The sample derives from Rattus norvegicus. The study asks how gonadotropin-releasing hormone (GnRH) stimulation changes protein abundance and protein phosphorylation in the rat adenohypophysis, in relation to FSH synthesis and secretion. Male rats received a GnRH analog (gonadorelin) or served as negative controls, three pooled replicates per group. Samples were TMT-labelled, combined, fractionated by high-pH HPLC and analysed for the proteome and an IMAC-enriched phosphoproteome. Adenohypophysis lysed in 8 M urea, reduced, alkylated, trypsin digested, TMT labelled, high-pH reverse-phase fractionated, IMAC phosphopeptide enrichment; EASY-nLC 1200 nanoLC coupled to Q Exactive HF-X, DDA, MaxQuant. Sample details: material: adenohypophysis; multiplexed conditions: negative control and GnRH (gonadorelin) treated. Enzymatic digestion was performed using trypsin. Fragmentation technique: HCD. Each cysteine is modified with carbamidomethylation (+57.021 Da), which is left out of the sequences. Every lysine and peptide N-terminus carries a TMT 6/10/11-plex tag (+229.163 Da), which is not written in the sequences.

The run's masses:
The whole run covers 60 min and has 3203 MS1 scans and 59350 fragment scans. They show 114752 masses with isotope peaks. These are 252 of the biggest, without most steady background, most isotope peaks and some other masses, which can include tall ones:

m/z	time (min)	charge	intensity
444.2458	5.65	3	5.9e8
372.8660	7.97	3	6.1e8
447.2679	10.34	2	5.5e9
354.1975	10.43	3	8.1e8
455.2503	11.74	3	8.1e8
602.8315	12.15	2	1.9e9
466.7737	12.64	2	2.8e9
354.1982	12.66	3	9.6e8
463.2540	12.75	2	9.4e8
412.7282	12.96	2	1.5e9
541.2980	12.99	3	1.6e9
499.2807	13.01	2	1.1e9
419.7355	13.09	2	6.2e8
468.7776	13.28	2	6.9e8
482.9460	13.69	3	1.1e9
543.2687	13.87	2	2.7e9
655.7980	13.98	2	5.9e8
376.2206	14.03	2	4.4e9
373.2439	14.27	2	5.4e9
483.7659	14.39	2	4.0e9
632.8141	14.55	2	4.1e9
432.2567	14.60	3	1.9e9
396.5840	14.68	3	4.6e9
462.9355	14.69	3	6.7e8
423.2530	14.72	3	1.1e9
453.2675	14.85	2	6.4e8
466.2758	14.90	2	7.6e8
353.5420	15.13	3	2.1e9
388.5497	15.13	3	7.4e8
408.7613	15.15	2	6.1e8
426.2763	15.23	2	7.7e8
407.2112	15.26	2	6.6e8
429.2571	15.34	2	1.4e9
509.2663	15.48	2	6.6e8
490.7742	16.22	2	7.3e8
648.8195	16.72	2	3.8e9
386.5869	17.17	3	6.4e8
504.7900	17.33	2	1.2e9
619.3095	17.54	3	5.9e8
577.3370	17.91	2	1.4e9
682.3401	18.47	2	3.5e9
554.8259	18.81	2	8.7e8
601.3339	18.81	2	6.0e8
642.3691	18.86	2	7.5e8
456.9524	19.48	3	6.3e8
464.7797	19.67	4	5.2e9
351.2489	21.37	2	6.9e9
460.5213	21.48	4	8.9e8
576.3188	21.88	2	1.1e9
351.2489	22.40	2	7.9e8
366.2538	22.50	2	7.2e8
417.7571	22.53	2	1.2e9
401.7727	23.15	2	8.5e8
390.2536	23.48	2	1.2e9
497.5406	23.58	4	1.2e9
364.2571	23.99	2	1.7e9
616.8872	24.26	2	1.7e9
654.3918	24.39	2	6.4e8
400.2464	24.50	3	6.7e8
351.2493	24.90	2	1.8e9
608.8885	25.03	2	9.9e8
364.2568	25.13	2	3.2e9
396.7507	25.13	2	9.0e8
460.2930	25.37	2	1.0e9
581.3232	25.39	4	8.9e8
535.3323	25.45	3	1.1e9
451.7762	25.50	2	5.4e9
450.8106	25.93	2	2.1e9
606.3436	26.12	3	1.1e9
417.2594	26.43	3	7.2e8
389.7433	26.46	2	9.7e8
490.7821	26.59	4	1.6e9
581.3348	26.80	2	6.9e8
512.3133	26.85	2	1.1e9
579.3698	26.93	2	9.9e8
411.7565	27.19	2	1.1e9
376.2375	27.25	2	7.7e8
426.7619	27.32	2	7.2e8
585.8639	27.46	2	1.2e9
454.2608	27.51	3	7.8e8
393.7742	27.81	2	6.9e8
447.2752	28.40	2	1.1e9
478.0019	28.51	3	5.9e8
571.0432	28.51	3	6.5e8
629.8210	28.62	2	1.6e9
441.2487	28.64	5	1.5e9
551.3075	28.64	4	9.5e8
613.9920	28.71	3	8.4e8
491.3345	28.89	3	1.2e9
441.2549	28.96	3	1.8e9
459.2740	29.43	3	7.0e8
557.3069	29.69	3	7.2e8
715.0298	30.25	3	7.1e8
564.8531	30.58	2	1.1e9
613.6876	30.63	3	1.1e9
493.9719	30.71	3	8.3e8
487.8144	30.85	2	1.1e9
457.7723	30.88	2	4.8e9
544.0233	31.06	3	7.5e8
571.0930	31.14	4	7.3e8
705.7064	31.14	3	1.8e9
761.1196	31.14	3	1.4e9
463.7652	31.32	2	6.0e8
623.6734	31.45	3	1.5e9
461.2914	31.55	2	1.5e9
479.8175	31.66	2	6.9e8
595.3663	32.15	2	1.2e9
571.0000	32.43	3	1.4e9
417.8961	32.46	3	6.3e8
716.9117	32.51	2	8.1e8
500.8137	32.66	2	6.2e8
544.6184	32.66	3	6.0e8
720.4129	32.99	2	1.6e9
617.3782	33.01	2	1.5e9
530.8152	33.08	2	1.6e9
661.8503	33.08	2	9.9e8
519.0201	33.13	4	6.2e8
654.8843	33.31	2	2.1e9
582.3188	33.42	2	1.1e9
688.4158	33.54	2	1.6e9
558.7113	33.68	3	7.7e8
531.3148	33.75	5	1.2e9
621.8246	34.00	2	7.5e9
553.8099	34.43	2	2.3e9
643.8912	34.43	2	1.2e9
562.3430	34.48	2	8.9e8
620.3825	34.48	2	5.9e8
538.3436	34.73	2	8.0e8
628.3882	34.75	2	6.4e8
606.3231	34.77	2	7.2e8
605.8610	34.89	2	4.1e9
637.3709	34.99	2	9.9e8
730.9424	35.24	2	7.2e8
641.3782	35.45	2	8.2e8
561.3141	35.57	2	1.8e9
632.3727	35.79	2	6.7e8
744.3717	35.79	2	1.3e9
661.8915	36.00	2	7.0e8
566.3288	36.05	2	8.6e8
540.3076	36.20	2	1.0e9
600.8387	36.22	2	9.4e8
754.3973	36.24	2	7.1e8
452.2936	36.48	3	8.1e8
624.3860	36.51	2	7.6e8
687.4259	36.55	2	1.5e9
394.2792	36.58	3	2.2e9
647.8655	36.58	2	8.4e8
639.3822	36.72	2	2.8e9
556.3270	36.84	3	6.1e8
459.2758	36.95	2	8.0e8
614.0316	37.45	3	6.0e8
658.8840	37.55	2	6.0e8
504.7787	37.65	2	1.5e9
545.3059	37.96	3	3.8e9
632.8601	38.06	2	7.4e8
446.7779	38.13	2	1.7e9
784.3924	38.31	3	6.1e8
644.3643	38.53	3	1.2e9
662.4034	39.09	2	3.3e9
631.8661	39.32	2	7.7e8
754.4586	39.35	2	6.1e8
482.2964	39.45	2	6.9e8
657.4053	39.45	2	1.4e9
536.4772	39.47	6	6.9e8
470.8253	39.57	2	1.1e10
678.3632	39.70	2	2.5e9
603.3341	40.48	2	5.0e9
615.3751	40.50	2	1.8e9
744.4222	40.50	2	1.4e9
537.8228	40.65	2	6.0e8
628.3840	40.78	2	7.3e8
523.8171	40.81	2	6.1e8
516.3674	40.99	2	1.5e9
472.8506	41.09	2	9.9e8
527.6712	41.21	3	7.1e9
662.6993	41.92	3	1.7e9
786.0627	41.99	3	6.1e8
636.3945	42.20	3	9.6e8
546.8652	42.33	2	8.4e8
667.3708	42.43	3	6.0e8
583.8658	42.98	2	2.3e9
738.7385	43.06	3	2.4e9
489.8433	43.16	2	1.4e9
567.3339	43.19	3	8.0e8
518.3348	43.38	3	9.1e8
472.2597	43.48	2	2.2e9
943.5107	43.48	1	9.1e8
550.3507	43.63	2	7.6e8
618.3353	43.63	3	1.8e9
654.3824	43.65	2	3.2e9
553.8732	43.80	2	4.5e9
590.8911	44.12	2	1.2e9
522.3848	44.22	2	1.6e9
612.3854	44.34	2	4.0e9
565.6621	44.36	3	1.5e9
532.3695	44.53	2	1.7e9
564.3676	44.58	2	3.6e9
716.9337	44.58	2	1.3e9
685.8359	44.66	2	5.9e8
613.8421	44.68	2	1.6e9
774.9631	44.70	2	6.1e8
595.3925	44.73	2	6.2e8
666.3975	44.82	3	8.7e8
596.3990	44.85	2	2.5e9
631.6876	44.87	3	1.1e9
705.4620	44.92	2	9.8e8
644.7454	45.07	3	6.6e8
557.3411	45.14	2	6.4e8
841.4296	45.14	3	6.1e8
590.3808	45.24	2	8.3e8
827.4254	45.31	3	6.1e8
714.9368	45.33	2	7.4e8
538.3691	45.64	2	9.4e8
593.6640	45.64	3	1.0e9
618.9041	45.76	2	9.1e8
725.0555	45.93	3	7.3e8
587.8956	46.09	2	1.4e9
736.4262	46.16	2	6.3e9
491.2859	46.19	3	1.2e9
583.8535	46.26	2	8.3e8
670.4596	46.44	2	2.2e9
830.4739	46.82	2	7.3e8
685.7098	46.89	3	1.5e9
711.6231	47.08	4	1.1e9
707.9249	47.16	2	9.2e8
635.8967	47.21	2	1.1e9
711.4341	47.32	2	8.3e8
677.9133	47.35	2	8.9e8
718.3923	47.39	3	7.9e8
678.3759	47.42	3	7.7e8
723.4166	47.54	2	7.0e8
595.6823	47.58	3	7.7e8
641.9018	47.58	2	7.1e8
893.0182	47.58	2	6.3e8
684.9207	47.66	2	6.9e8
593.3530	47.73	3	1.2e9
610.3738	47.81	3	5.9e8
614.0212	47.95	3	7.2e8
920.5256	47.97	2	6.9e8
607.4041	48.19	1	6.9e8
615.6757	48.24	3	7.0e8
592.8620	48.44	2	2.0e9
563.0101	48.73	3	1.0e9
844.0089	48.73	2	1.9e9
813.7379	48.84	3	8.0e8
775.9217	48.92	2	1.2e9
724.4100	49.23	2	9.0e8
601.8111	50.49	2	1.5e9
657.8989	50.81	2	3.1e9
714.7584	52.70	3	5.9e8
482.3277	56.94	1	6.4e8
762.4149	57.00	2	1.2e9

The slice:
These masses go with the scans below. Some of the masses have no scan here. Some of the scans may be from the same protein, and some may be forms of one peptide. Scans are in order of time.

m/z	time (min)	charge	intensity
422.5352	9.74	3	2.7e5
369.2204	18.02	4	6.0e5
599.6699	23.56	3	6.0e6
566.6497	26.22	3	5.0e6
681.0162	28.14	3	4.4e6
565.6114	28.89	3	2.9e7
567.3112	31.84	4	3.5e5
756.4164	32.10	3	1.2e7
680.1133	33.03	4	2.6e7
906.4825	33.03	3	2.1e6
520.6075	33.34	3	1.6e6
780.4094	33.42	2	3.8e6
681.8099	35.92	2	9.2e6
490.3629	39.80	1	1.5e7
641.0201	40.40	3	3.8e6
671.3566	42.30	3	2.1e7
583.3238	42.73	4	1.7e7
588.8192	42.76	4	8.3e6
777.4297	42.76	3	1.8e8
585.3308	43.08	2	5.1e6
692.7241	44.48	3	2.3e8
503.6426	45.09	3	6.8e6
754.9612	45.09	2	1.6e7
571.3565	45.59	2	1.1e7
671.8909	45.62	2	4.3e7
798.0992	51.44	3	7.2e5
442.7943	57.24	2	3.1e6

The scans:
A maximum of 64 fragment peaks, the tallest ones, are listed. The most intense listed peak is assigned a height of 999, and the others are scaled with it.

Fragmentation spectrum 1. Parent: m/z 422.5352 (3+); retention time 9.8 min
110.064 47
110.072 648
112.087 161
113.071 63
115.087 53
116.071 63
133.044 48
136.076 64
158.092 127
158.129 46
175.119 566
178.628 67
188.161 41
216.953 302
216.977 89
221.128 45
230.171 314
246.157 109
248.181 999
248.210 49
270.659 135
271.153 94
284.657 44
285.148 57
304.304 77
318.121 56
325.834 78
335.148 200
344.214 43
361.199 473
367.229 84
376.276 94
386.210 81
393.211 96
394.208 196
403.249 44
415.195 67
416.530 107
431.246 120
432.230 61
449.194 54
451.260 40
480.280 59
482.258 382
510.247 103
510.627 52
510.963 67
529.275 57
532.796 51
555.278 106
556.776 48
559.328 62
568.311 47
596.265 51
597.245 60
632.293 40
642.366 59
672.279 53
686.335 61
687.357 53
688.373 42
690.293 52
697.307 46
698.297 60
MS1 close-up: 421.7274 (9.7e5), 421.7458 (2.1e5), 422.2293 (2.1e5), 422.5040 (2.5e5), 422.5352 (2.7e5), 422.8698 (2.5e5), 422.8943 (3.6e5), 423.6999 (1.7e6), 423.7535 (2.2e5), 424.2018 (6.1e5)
Proposed sequence: NSHTFN(+0.98)CR
Conf.: 0.70
From: Nuclear receptor coactivator (Ncoa1, A0A8I6GLM3), if the peptide is right
Explained peaks: 110.072 imm(H), 112.087 imm(R-NH3), 133.044 imm(C(cam)), 158.092 y1-NH3, 175.119 y1, 230.171 intact tag, 284.657 b3++, 318.121 y2-NH3, 335.148 y2, 344.214 b1, 403.249 a2, 416.530 precursor-H2O+++, 431.246 b2, 568.311 b3, 597.245 y4, 698.297 y5

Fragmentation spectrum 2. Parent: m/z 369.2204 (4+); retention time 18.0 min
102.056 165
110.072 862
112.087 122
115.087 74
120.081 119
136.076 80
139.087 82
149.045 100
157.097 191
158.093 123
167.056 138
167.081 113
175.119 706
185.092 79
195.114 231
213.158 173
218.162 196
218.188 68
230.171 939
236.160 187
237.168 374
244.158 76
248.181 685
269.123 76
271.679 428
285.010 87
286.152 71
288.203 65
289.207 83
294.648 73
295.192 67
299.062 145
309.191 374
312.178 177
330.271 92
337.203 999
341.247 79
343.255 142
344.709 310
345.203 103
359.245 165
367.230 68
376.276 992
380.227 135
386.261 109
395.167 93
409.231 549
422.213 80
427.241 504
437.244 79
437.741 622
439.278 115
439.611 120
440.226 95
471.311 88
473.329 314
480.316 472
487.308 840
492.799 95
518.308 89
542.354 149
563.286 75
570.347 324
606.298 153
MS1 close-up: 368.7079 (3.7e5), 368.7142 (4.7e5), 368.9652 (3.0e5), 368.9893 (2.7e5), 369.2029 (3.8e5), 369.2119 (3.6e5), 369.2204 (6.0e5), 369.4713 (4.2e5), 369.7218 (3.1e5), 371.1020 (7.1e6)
Proposed sequence: unassigned

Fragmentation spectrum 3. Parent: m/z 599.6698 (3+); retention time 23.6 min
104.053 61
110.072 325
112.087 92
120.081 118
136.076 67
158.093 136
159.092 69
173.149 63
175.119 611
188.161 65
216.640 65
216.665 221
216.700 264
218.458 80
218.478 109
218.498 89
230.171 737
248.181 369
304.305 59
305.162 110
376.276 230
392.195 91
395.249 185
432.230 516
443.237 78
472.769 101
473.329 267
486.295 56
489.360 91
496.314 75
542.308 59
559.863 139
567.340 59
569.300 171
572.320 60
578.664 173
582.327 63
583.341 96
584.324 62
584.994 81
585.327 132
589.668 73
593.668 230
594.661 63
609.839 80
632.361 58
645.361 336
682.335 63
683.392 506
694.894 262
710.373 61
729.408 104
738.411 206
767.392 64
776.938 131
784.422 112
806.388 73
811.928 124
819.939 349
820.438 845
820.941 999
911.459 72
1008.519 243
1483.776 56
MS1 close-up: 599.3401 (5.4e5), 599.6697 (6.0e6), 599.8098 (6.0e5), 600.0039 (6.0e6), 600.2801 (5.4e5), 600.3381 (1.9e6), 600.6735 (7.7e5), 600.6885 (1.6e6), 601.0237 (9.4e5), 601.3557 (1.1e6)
Proposed sequence: SDKPGSTSAVSFR
Conf.: 0.99
From: Vesicle-associated membrane protein-associated protein A (Vapa, Q9Z270)
Explained peaks: 112.087 imm(R-NH3), 120.081 imm(F), 158.093 y1-NH3, 175.119 y1, 230.171 intact tag, 305.162 y2-NH3, 392.195 y3-NH3, 395.249 b3++, 432.230 b2, 593.668 precursor-H2O+++, 609.839 b8++, 645.361 b9++, 683.392 y11++, 694.894 b10++, 729.408 b11-H2O++, 738.411 b11++, 911.459 y9, 1008.519 y10

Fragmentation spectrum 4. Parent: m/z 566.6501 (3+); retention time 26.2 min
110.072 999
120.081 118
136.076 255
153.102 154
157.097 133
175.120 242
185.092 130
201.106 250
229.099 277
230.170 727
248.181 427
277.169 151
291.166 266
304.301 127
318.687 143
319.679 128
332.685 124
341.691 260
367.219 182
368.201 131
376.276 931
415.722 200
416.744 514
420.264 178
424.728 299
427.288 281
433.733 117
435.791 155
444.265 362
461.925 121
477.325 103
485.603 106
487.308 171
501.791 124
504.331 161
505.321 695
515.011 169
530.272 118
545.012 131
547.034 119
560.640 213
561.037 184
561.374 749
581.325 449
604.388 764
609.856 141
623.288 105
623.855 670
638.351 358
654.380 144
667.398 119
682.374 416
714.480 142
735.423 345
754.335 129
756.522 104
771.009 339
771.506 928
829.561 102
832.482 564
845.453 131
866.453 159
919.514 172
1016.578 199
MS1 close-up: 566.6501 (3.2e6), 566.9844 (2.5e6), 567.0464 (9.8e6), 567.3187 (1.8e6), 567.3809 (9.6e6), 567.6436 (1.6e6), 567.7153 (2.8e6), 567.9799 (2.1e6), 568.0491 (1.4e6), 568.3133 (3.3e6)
Proposed sequence: VDHTPSPMVEK
Conf.: 0.99
From: Zinc finger FYVE domain-containing protein 16 (Zfyve16, D4ADF6)
Explained peaks: 110.072 imm(H), 157.097 internal PS-CO, 185.092 internal PS, 201.106 internal PM-CO, 229.099 internal PM, 230.170 intact tag, 291.166 b3++, 332.685 b4-H2O++, 341.691 b4++, 376.276 y1, 416.744 y5++, 424.728 b6-H2O++, 433.733 b6++, 444.265 b2, 487.308 y2-H2O, 505.321 y2, 560.640 precursor-H2O+++, 581.325 b3, 604.388 y3, 654.380 a4, 682.374 b4, 735.423 y4, 832.482 y5, 866.453 b6, 919.514 y6

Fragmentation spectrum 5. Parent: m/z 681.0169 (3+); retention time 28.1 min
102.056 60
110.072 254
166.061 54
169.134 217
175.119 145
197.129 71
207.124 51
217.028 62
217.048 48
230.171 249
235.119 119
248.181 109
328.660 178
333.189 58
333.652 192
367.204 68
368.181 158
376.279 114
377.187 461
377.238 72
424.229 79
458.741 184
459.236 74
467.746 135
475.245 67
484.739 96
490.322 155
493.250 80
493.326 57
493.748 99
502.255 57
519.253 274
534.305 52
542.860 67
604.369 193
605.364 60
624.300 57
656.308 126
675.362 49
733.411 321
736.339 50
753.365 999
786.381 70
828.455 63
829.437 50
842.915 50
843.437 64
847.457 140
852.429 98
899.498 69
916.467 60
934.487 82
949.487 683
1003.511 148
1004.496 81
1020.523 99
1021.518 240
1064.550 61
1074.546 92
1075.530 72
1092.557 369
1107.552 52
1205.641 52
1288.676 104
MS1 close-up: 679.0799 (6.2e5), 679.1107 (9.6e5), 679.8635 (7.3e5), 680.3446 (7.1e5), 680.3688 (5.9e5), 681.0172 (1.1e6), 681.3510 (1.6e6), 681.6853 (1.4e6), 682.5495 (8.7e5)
Proposed sequence: FLNENSSAPVPHGESAR
Conf.: 0.99
From: Kinase D-interacting substrate of 220 kDa (Kidins220, Q9EQG6)
Explained peaks: 102.056 imm(E), 110.072 imm(H), 169.134 internal PV-CO, 175.119 y1, 197.129 internal PV, 207.124 internal PH-CO, 230.171 intact tag, 235.119 internal PH, 328.660 y6++, 333.189 y3, 368.181 y7-H2O++, 377.187 y7++, 377.238 b1, 475.245 y9++, 490.322 b2, 502.255 y10-NH3++, 519.253 y5, 604.369 b3, 656.308 y6, 733.411 b4, 736.339 y7-NH3, 753.365 y7, 829.437 b5-H2O, 847.457 b5, 852.429 y8, 916.467 b6-H2O, 934.487 b6, 949.487 y9, 1003.511 b7-H2O, 1004.496 b7-NH3, 1020.523 y10, 1021.518 b7, 1074.546 b8-H2O, 1075.530 b8-NH3, 1092.557 b8, 1107.552 y11, 1288.676 b10

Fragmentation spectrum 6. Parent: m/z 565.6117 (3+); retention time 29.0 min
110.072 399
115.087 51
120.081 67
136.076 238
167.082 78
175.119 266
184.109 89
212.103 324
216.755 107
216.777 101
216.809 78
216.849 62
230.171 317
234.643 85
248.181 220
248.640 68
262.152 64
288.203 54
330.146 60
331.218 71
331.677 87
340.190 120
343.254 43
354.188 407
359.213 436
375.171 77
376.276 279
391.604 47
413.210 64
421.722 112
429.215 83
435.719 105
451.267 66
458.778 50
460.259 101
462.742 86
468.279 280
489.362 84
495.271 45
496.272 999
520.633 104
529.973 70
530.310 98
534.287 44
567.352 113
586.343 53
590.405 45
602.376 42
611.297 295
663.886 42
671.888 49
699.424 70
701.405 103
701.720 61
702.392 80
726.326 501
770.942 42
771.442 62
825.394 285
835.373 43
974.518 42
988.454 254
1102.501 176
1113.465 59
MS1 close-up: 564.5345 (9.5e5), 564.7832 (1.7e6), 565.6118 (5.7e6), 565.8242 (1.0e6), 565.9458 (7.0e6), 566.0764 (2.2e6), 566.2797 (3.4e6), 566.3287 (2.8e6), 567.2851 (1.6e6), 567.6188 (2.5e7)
Proposed sequence: EHPNYVDCYLR
Conf.: 0.99
From: RNA polymerase-associated protein CTR9 homolog (Ctr9, G3V897)
Explained peaks: 110.072 imm(H), 136.076 imm(Y), 175.119 y1, 184.109 internal PN-CO, 212.103 internal PN, 230.171 intact tag, 248.640 b2++, 288.203 y2, 331.218 a1, 354.188 b4++, 359.213 b1, 435.719 b5++, 451.267 y3, 468.279 a2, 496.272 b2, 611.297 y4, 726.326 y5, 825.394 y6, 988.454 y7, 1102.501 y8

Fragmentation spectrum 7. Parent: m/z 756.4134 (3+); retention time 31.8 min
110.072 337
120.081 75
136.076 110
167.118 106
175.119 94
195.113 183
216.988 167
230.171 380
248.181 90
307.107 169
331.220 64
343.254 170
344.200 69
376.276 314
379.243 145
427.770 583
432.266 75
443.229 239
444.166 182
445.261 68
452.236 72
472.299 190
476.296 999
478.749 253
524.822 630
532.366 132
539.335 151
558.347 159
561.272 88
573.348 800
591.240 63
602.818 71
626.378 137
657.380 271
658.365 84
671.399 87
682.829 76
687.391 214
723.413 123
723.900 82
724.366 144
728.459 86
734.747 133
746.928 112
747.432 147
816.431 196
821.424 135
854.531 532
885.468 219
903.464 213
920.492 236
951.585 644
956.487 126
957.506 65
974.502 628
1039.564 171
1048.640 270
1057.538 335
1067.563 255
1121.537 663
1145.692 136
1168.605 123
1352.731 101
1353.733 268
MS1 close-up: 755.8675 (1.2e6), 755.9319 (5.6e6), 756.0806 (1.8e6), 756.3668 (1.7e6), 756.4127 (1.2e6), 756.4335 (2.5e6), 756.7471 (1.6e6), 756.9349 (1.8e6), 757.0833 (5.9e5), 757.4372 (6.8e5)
Proposed sequence: TNIEESAM(+15.99)PPPPPQGVK with an M+1 precursor
Conf.: 0.99
From: RAD21 homolog (S. pombe) (Rad21, A0A8I6ANZ0)
Explained peaks: 167.118 internal PP-CO, 195.113 internal PP, 230.171 intact tag, 331.220 b1, 376.276 y1, 379.243 y5++, 427.770 y6++, 445.261 b2, 476.296 y7++, 524.822 y8++, 532.366 y3, 558.347 b3, 573.348 y9++, 687.391 b4, 734.747 precursor-CH4SO+++, 816.431 b5, 854.531 y6, 903.464 b6, 951.585 y7, 956.487 b7-H2O, 974.502 b7, 1048.640 y8, 1057.538 b8-CH4SO, 1121.537 b8, 1145.692 y9

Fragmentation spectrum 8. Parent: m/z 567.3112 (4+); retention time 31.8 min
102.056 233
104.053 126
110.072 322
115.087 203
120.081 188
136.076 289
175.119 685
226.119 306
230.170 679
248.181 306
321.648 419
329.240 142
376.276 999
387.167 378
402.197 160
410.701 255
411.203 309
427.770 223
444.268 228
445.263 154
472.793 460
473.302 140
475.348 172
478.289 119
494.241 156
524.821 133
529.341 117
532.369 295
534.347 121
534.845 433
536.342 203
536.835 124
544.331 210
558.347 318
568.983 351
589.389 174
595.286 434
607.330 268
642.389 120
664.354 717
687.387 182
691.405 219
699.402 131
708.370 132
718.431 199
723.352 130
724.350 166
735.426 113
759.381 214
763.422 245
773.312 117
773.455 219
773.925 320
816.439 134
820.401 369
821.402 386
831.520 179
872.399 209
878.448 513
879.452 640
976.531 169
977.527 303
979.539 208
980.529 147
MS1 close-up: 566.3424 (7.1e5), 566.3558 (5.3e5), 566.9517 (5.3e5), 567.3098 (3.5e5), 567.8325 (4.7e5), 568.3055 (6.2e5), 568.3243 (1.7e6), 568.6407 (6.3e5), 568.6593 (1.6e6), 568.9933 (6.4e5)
Proposed sequence: TNIEESAM(+15.99)PPPPPQGVK
Conf.: 0.99
From: RAD21 homolog (S. pombe) (Rad21, A0A8I6ANZ0)
Explained peaks: 102.056 imm(E), 104.053 imm(M), 230.170 intact tag, 376.276 y1, 427.770 y6++, 445.263 b2, 475.348 y2, 524.821 y8++, 532.369 y3, 558.347 b3, 687.387 b4, 816.439 b5
Probable second peptide in the scan: TFEGVDPQTTSMR, charge 3, m/z 566.62; its peaks: 175.119 y1, 478.289 b2, 494.241 y4, 595.286 y5, 607.330 b3, 664.354 b4, 723.352 y6, 763.422 b5, 820.401 y7, 878.448 b6

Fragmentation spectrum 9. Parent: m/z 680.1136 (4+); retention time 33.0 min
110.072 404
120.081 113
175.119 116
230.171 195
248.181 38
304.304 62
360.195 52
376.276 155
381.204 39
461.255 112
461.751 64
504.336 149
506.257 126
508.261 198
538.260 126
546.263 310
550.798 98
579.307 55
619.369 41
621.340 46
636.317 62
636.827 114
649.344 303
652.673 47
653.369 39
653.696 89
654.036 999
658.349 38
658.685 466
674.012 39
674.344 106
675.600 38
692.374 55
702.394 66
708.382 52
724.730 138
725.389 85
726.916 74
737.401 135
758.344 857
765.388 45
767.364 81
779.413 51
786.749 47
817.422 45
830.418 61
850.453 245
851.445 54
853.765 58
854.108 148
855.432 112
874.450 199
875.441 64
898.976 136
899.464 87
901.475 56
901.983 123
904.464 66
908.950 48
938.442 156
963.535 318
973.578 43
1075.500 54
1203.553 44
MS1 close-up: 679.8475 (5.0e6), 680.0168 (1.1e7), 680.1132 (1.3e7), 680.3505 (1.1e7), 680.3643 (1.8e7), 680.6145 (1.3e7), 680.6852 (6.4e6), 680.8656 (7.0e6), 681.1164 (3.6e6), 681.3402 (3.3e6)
Proposed sequence: YDLSGRPLNIKEDPDGENAR
Conf.: 0.99
From: Myelin expression factor 2 (Myef2, A0A0G2K402)
Explained peaks: 175.119 y1, 230.171 intact tag, 360.195 y3, 461.255 b6++, 508.261 b2, 546.263 y5, 621.340 b3, 654.036 b13+++, 675.600 precursor-H2O++++, 708.382 b4, 724.730 b15+++, 737.401 y18+++, 758.344 y7, 765.388 b5, 786.749 b17+++, 850.453 y13++, 898.976 y14++, 904.464 b6-NH3
Probable second peptide in the scan: DFTVSALHGDM(+15.99)DQK, charge 3, m/z 680.02; its peaks: 376.276 y1, 504.336 y2, 779.413 b5, 938.442 y6, 963.535 b7, 1075.500 y7

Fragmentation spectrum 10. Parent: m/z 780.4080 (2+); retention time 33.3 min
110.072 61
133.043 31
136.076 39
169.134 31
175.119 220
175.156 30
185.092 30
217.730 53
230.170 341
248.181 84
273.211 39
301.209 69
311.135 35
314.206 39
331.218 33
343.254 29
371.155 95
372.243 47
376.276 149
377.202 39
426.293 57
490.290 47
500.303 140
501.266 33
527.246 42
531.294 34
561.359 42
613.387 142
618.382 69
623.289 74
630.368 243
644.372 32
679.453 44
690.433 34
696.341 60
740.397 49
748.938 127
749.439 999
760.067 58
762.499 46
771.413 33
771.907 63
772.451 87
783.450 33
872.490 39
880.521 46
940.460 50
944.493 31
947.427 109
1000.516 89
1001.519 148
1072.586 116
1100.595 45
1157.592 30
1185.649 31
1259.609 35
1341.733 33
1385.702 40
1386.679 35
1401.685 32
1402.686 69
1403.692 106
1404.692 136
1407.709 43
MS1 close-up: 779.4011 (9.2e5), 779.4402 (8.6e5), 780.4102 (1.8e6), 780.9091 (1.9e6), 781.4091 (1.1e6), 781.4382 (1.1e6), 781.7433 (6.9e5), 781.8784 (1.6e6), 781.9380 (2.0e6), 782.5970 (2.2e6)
Proposed sequence: AAQLPGLCETDR
Conf.: 0.90
From: Nuclear receptor coactivator (Ncoa1, A0A8I6GLM3)
Explained peaks: 133.043 imm(C(cam)), 175.119 y1, 230.170 intact tag, 273.211 a1, 301.209 b1, 372.243 b2, 500.303 b3, 613.387 b4, 947.427 y8, 1259.609 y11, 1385.702 b11

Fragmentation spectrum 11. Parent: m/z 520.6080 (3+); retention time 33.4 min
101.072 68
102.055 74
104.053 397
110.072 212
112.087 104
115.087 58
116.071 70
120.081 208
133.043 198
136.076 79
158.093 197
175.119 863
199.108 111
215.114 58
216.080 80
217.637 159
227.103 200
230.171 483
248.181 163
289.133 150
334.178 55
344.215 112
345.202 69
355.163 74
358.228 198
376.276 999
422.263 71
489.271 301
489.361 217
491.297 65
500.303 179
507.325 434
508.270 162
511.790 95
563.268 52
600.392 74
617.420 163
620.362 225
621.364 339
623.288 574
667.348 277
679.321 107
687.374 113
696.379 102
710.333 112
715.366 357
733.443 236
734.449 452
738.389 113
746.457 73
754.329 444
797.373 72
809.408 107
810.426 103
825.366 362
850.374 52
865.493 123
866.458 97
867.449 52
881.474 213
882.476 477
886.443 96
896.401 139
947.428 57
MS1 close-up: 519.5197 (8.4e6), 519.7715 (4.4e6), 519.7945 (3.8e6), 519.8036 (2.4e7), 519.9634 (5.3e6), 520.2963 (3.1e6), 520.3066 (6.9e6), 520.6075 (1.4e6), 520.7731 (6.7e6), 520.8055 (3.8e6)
Same neutral mass as scan 10, at another charge and at about the same time. Recurring here: scan 10's b3, y1 and y8.
Proposed sequence: AAQLPGLCETDR
Conf.: 0.90
From: Nuclear receptor coactivator (Ncoa1, A0A8I6GLM3)
Explained peaks: 101.072 imm(Q), 102.055 imm(E), 112.087 imm(R-NH3), 133.043 imm(C(cam)), 158.093 y1-NH3, 175.119 y1, 230.171 intact tag, 500.303 b3, 850.374 y7, 947.428 y8

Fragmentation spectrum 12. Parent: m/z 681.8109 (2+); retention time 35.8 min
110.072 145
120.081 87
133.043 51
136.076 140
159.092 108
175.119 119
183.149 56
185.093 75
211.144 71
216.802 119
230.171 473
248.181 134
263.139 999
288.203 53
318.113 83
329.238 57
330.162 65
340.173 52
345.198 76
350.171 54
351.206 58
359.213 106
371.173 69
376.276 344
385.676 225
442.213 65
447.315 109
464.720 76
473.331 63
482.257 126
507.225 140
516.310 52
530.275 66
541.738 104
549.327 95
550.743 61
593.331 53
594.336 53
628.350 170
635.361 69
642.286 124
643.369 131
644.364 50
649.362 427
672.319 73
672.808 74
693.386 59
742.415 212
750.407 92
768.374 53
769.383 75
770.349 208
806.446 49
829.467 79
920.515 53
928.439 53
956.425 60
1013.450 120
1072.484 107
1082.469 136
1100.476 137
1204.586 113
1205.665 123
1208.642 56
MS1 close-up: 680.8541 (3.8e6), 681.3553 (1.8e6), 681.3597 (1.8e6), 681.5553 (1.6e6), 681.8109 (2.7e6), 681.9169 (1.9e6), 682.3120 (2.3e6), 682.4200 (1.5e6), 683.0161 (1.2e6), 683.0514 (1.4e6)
Proposed sequence: DHCQWGSPF
Conf.: 0.99
From: CB1 cannabinoid receptor-interacting protein 1 (Cnrip1, Q5M7A7)
Explained peaks: 110.072 imm(H), 120.081 imm(F), 133.043 imm(C(cam)), 159.092 imm(W), 230.171 intact tag, 263.139 y2, 345.198 b1, 350.171 y3, 385.676 b4++, 482.257 b2, 507.225 b6++, 541.738 b7-H2O++, 550.743 b7++, 642.286 b3, 672.808 precursor-H2O++, 770.349 b4, 956.425 b5, 1013.450 b6, 1072.484 a7, 1082.469 b7-H2O, 1100.476 b7

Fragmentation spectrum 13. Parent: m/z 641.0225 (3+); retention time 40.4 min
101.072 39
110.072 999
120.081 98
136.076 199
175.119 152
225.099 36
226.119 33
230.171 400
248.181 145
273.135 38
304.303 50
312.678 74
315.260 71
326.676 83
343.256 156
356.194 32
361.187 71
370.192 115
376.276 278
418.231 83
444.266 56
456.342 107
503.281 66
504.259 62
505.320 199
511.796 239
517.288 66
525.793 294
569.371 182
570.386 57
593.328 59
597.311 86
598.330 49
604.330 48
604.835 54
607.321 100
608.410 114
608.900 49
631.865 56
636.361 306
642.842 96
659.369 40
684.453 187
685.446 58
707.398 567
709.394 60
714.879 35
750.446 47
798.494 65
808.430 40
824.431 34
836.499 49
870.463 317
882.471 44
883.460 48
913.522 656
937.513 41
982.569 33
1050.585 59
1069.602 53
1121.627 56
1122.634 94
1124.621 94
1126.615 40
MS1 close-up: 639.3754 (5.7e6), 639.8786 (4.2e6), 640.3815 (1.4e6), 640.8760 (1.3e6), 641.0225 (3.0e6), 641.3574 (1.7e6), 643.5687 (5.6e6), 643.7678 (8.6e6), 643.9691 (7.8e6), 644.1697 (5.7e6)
Proposed sequence: ILLDNDHYAMEK with an M+1 precursor
Conf.: 0.90
Explained peaks: 110.072 imm(H), 136.076 imm(Y), 230.171 intact tag, 315.260 a1, 343.256 b1, 376.276 y1, 456.342 b2, 504.259 y6++, 505.320 y2, 525.793 b7++, 607.321 b8++, 636.361 y3, 642.842 b9++, 684.453 b4, 707.398 y4, 798.494 b5, 870.463 y5, 913.522 b6, 1050.585 b7

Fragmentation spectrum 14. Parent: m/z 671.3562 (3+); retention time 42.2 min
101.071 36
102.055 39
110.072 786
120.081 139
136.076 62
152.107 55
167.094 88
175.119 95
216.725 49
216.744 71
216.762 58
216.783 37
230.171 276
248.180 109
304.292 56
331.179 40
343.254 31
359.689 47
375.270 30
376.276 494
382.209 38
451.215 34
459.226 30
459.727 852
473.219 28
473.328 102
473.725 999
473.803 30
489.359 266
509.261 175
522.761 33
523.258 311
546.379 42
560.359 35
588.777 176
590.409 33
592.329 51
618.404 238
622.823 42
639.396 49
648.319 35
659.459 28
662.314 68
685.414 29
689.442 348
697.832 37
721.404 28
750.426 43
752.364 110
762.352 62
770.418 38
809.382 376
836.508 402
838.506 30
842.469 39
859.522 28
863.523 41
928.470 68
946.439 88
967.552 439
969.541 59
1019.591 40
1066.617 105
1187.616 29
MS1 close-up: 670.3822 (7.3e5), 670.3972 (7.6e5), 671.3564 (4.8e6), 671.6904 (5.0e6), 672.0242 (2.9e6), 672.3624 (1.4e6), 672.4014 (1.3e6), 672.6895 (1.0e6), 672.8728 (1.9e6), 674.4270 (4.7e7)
Proposed sequence: FSQCGHVMFAEIK
Conf.: 0.99
From: Myelin expression factor 2 (Myef2, A0A0G2K402)
Explained peaks: 101.071 imm(Q), 102.055 imm(E), 110.072 imm(H), 120.081 imm(F), 230.171 intact tag, 376.276 y1, 473.725 b6++, 489.359 y2, 523.258 b7++, 588.777 b8++, 592.329 b3, 618.404 y3, 662.314 b9++, 689.442 y4, 697.832 b10++, 752.364 b4, 762.352 b11++, 809.382 b5, 836.508 y5, 946.439 b6, 967.552 y6, 1066.617 y7

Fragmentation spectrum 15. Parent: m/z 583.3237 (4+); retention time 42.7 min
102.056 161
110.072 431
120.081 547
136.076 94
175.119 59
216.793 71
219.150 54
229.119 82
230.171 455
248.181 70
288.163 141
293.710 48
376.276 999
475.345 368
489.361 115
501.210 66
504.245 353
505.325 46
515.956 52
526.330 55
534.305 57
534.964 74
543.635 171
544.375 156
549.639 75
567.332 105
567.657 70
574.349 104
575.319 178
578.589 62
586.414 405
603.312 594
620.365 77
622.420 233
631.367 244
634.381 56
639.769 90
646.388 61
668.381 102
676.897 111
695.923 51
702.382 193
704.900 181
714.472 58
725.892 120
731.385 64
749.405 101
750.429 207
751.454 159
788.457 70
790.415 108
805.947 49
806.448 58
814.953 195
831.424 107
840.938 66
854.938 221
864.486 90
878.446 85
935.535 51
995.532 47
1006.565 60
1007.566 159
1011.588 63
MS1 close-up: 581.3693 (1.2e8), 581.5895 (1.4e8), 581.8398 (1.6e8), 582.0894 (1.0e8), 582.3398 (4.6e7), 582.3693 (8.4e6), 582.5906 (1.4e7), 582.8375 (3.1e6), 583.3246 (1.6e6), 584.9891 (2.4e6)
Proposed sequence: GCGVVEFKDEEFVK
Conf.: 0.99
From: Myelin expression factor 2 (Myef2, A0A0G2K402)
Explained peaks: 102.056 imm(E), 120.081 imm(F), 229.119 internal VE, 230.171 intact tag, 376.276 y1, 475.345 y2, 504.245 b3, 543.635 y9+++, 575.319 a4, 603.312 b4, 620.365 internal FKD, 622.420 y3, 634.381 internal EFK, 668.381 b8++, 676.897 y7++, 702.382 b5, 725.892 b9++, 749.405 internal EFKD, 750.429 y8++, 751.454 y4, 790.415 b10++, 805.947 y9-H2O++, 806.448 y9-NH3++, 814.953 y9++, 831.424 b6, 854.938 b11++, 864.486 y10++, 995.532 y6

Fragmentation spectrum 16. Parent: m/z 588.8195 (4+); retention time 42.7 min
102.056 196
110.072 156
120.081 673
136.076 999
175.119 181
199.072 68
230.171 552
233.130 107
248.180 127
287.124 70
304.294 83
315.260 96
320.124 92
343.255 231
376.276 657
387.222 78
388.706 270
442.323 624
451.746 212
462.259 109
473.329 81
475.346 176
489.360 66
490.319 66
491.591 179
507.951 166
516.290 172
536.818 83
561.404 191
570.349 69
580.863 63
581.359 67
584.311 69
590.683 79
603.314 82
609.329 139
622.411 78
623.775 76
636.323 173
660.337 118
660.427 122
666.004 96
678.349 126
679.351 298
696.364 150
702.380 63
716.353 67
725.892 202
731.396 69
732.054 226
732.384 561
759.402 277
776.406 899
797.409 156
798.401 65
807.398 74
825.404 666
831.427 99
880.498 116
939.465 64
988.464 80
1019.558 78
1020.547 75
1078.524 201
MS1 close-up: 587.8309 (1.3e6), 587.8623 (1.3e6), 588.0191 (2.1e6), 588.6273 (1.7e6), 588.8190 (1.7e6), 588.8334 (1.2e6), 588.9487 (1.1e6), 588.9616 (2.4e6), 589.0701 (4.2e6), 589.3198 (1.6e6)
Compared with scan 15, this peptide measures about 21.98 Da heavier. Shared peaks include scan 15's b4, b5, b6, b9++, y1, y2 and y3.
Proposed sequence: GCGVVEFKDEEFVK and a sodium ion in place of a proton (+21.982 Da), position not fixed by the fragments
Conf.: 0.90
From: Myelin expression factor 2 (Myef2, A0A0G2K402)
Explained peaks: 102.056 imm(E), 120.081 imm(F), 230.171 intact tag, 376.276 y1, 387.222 y4++, 451.746 y5++, 475.346 y2, 507.951 y8+++, 584.311 precursor-H2O++++, 603.314 b4, 622.411 y3, 702.380 b5, 725.892 b9++, 831.427 b6, 939.465 b12++

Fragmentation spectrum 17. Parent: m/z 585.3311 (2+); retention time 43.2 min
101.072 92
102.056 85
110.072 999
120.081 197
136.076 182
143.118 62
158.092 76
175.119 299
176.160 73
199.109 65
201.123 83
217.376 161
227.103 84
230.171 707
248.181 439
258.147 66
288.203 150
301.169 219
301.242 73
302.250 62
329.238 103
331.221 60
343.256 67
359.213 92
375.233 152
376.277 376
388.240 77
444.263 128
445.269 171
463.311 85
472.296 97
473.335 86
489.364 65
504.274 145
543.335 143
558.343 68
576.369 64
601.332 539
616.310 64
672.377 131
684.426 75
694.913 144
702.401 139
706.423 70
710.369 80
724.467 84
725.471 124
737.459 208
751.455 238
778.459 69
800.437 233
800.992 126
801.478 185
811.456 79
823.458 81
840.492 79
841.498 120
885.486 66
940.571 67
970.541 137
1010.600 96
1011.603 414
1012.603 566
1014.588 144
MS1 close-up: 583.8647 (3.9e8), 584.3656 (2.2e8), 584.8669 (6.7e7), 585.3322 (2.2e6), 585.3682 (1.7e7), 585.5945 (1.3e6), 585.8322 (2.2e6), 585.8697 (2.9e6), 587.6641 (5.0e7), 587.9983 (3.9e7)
Proposed sequence: EFGFLATR
Conf.: 0.90
From: Kinase D-interacting substrate of 220 kDa (Kidins220, Q9EQG6)
Explained peaks: 102.056 imm(E), 120.081 imm(F), 158.092 y1-NH3, 175.119 y1, 230.171 intact tag, 331.221 a1, 359.213 b1, 710.369 b4, 811.456 y7, 823.458 b5

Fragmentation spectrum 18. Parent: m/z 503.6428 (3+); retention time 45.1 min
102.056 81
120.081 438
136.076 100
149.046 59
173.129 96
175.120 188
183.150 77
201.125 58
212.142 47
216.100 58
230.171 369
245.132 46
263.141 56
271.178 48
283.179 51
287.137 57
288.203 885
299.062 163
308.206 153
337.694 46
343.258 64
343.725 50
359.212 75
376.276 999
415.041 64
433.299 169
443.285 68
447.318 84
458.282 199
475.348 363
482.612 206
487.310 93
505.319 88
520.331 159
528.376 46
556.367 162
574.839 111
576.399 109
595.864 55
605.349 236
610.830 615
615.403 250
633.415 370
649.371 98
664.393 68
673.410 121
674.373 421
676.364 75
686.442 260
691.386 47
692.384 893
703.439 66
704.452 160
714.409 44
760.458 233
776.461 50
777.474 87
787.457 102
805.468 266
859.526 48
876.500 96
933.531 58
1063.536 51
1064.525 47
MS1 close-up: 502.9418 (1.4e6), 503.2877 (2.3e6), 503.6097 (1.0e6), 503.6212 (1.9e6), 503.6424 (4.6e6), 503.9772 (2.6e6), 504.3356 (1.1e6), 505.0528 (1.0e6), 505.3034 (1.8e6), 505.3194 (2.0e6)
Proposed sequence: EVFSIAGTVK
Conf.: 0.99
From: Myelin expression factor 2 (Myef2, A0A0G2K402)
Explained peaks: 102.056 imm(E), 120.081 imm(F), 173.129 internal SI-CO, 201.125 internal SI, 230.171 intact tag, 308.206 y4-H2O++, 343.725 y5-H2O++, 359.212 b1, 376.276 y1, 458.282 b2, 475.348 y2, 576.399 y3, 605.349 b3, 615.403 y4-H2O, 633.415 y4, 664.393 a4, 674.373 b4-H2O, 686.442 y5-H2O, 692.384 b4, 704.452 y5, 777.474 a5, 787.457 b5-H2O, 805.468 b5, 876.500 b6, 933.531 b7
Probable second peptide in the scan: VNIFGVESGK, charge 3, m/z 503.30; its peaks: 433.299 y2, 443.285 b2, 520.331 y3, 556.367 b3, 649.371 y4, 703.439 b4, 760.458 b5, 859.526 b6

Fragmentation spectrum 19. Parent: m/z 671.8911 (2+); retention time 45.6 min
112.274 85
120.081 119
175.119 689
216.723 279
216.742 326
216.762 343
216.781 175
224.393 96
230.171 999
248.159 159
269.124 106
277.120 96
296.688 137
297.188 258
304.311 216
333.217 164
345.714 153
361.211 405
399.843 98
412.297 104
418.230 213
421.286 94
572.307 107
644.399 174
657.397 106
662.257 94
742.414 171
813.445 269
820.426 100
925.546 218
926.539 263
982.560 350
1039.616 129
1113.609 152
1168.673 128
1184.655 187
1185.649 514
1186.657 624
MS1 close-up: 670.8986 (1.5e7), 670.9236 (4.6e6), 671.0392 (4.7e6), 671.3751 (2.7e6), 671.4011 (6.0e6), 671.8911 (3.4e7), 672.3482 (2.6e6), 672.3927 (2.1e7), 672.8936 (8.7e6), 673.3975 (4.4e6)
Proposed sequence: MGPGIGAILER
Conf.: 0.99
From: Myelin expression factor 2 (Myef2, A0A0G2K402)
Explained peaks: 175.119 y1, 230.171 intact tag, 333.217 a1, 361.211 b1, 418.230 b2, 572.307 b4, 742.414 b6, 813.445 b7, 925.546 y9, 926.539 b8, 982.560 y10, 1039.616 b9, 1168.673 b10

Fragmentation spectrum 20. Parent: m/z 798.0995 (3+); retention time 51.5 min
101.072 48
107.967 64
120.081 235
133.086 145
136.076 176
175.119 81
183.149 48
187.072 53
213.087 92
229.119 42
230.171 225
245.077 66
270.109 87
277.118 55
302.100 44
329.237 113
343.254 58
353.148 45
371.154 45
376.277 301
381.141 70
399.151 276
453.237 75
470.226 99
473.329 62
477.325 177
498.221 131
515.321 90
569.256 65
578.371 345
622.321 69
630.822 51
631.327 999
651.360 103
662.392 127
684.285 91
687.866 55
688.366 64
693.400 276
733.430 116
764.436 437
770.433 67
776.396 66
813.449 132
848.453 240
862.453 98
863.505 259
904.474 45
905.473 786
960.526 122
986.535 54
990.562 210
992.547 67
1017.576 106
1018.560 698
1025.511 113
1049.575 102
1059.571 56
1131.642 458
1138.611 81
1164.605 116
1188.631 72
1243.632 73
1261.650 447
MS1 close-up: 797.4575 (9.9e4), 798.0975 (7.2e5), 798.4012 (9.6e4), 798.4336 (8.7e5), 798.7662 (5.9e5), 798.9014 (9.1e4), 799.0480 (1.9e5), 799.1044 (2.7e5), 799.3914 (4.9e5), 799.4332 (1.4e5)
Proposed sequence: VWFADGILPN(+0.98)GEVADTTK
Conf.: 0.98
From: Zinc finger FYVE domain-containing protein 16 (Zfyve16, D4ADF6)
Explained peaks: 120.081 imm(F), 187.072 internal AD, 213.087 internal PN(+0.98), 229.119 internal EV, 230.171 intact tag, 270.109 internal PN(+0.98)G, 302.100 internal N(+0.98)GE, 329.237 b1, 376.277 y1, 399.151 internal PN(+0.98)GE, 477.325 y2, 498.221 internal PN(+0.98)GEV, 515.321 b2, 569.256 internal PN(+0.98)GEVA, 578.371 y3, 622.321 y10-H2O++, 631.327 y10++, 662.392 b3, 687.866 y11++, 688.366 y11++ isotope, 693.400 y4, 733.430 b4, 764.436 y5, 848.453 b5, 863.505 y6, 905.473 b6, 990.562 a7, 992.547 y7, 1018.560 b7, 1049.575 y8, 1131.642 b8, 1164.605 y9, 1243.632 y10-H2O, 1261.650 y10

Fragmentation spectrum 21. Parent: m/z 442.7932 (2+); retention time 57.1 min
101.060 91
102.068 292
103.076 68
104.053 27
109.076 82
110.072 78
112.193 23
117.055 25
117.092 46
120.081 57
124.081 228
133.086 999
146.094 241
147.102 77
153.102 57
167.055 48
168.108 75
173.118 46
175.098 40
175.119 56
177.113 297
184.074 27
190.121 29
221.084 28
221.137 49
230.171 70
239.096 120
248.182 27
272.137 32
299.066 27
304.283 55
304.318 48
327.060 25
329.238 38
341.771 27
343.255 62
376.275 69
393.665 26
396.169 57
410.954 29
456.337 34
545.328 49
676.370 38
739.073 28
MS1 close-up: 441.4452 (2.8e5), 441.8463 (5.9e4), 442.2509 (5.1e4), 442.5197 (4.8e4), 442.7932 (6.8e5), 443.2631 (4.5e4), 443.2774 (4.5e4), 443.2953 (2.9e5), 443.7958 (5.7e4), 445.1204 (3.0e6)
Proposed sequence: no confident match

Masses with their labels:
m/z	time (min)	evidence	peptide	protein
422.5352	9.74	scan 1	NSHTFN(+0.98)CR (uncertain)	Ncoa1, if the peptide is right
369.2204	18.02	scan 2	unknown	-
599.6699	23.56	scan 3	SDKPGSTSAVSFR	Vapa
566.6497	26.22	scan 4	VDHTPSPMVEK	Zfyve16
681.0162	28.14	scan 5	FLNENSSAPVPHGESAR	Kidins220
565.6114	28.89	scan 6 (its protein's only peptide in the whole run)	EHPNYVDCYLR	Ctr9 (rests on one peptide)
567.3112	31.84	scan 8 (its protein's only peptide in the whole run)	TNIEESAM(+15.99)PPPPPQGVK	Rad21 (rests on one peptide)
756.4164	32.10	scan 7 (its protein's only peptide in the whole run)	TNIEESAM(+15.99)PPPPPQGVK with an M+1 precursor	Rad21 (rests on one peptide)
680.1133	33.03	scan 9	YDLSGRPLNIKEDPDGENAR	Myef2
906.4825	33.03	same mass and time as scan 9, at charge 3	YDLSGRPLNIKEDPDGENAR	Myef2
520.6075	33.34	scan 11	AAQLPGLCETDR	Ncoa1
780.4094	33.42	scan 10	AAQLPGLCETDR	Ncoa1
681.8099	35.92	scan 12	DHCQWGSPF	Cnrip1
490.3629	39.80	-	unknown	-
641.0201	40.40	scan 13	ILLDNDHYAMEK with an M+1 precursor	-
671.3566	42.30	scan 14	FSQCGHVMFAEIK	Myef2
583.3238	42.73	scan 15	GCGVVEFKDEEFVK	Myef2
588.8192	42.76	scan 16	GCGVVEFKDEEFVK plus a sodium ion in place of a proton (+21.982 Da), site not determined	Myef2
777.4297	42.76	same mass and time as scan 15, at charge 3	GCGVVEFKDEEFVK	Myef2
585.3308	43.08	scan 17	EFGFLATR	Kidins220
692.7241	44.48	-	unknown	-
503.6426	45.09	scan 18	EVFSIAGTVK	Myef2
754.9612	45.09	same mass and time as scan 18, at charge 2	EVFSIAGTVK	Myef2
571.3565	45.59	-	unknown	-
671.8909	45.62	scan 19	MGPGIGAILER	Myef2
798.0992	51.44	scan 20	VWFADGILPN(+0.98)GEVADTTK	Zfyve16
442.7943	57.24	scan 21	unknown	-

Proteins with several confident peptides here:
- Scans 4 and 20: 2 peptides of Zinc finger FYVE domain-containing protein 16 (Zfyve16, D4ADF6). These scans cover residues 877-894 and 920-930 of its 1547 residues.
- Scans 5 and 17: 2 peptides of Kinase D-interacting substrate of 220 kDa (Kidins220, Q9EQG6). These scans cover residues 628-635 and 1282-1298 of its 1762 residues.
- Scans 9, 14, 15, 16, 18 and 19: 5 peptides of Myelin expression factor 2 (Myef2, A0A0G2K402). These scans cover residues 133-146, 155-174, 242-251, 478-488 and 534-546 of its 591 residues.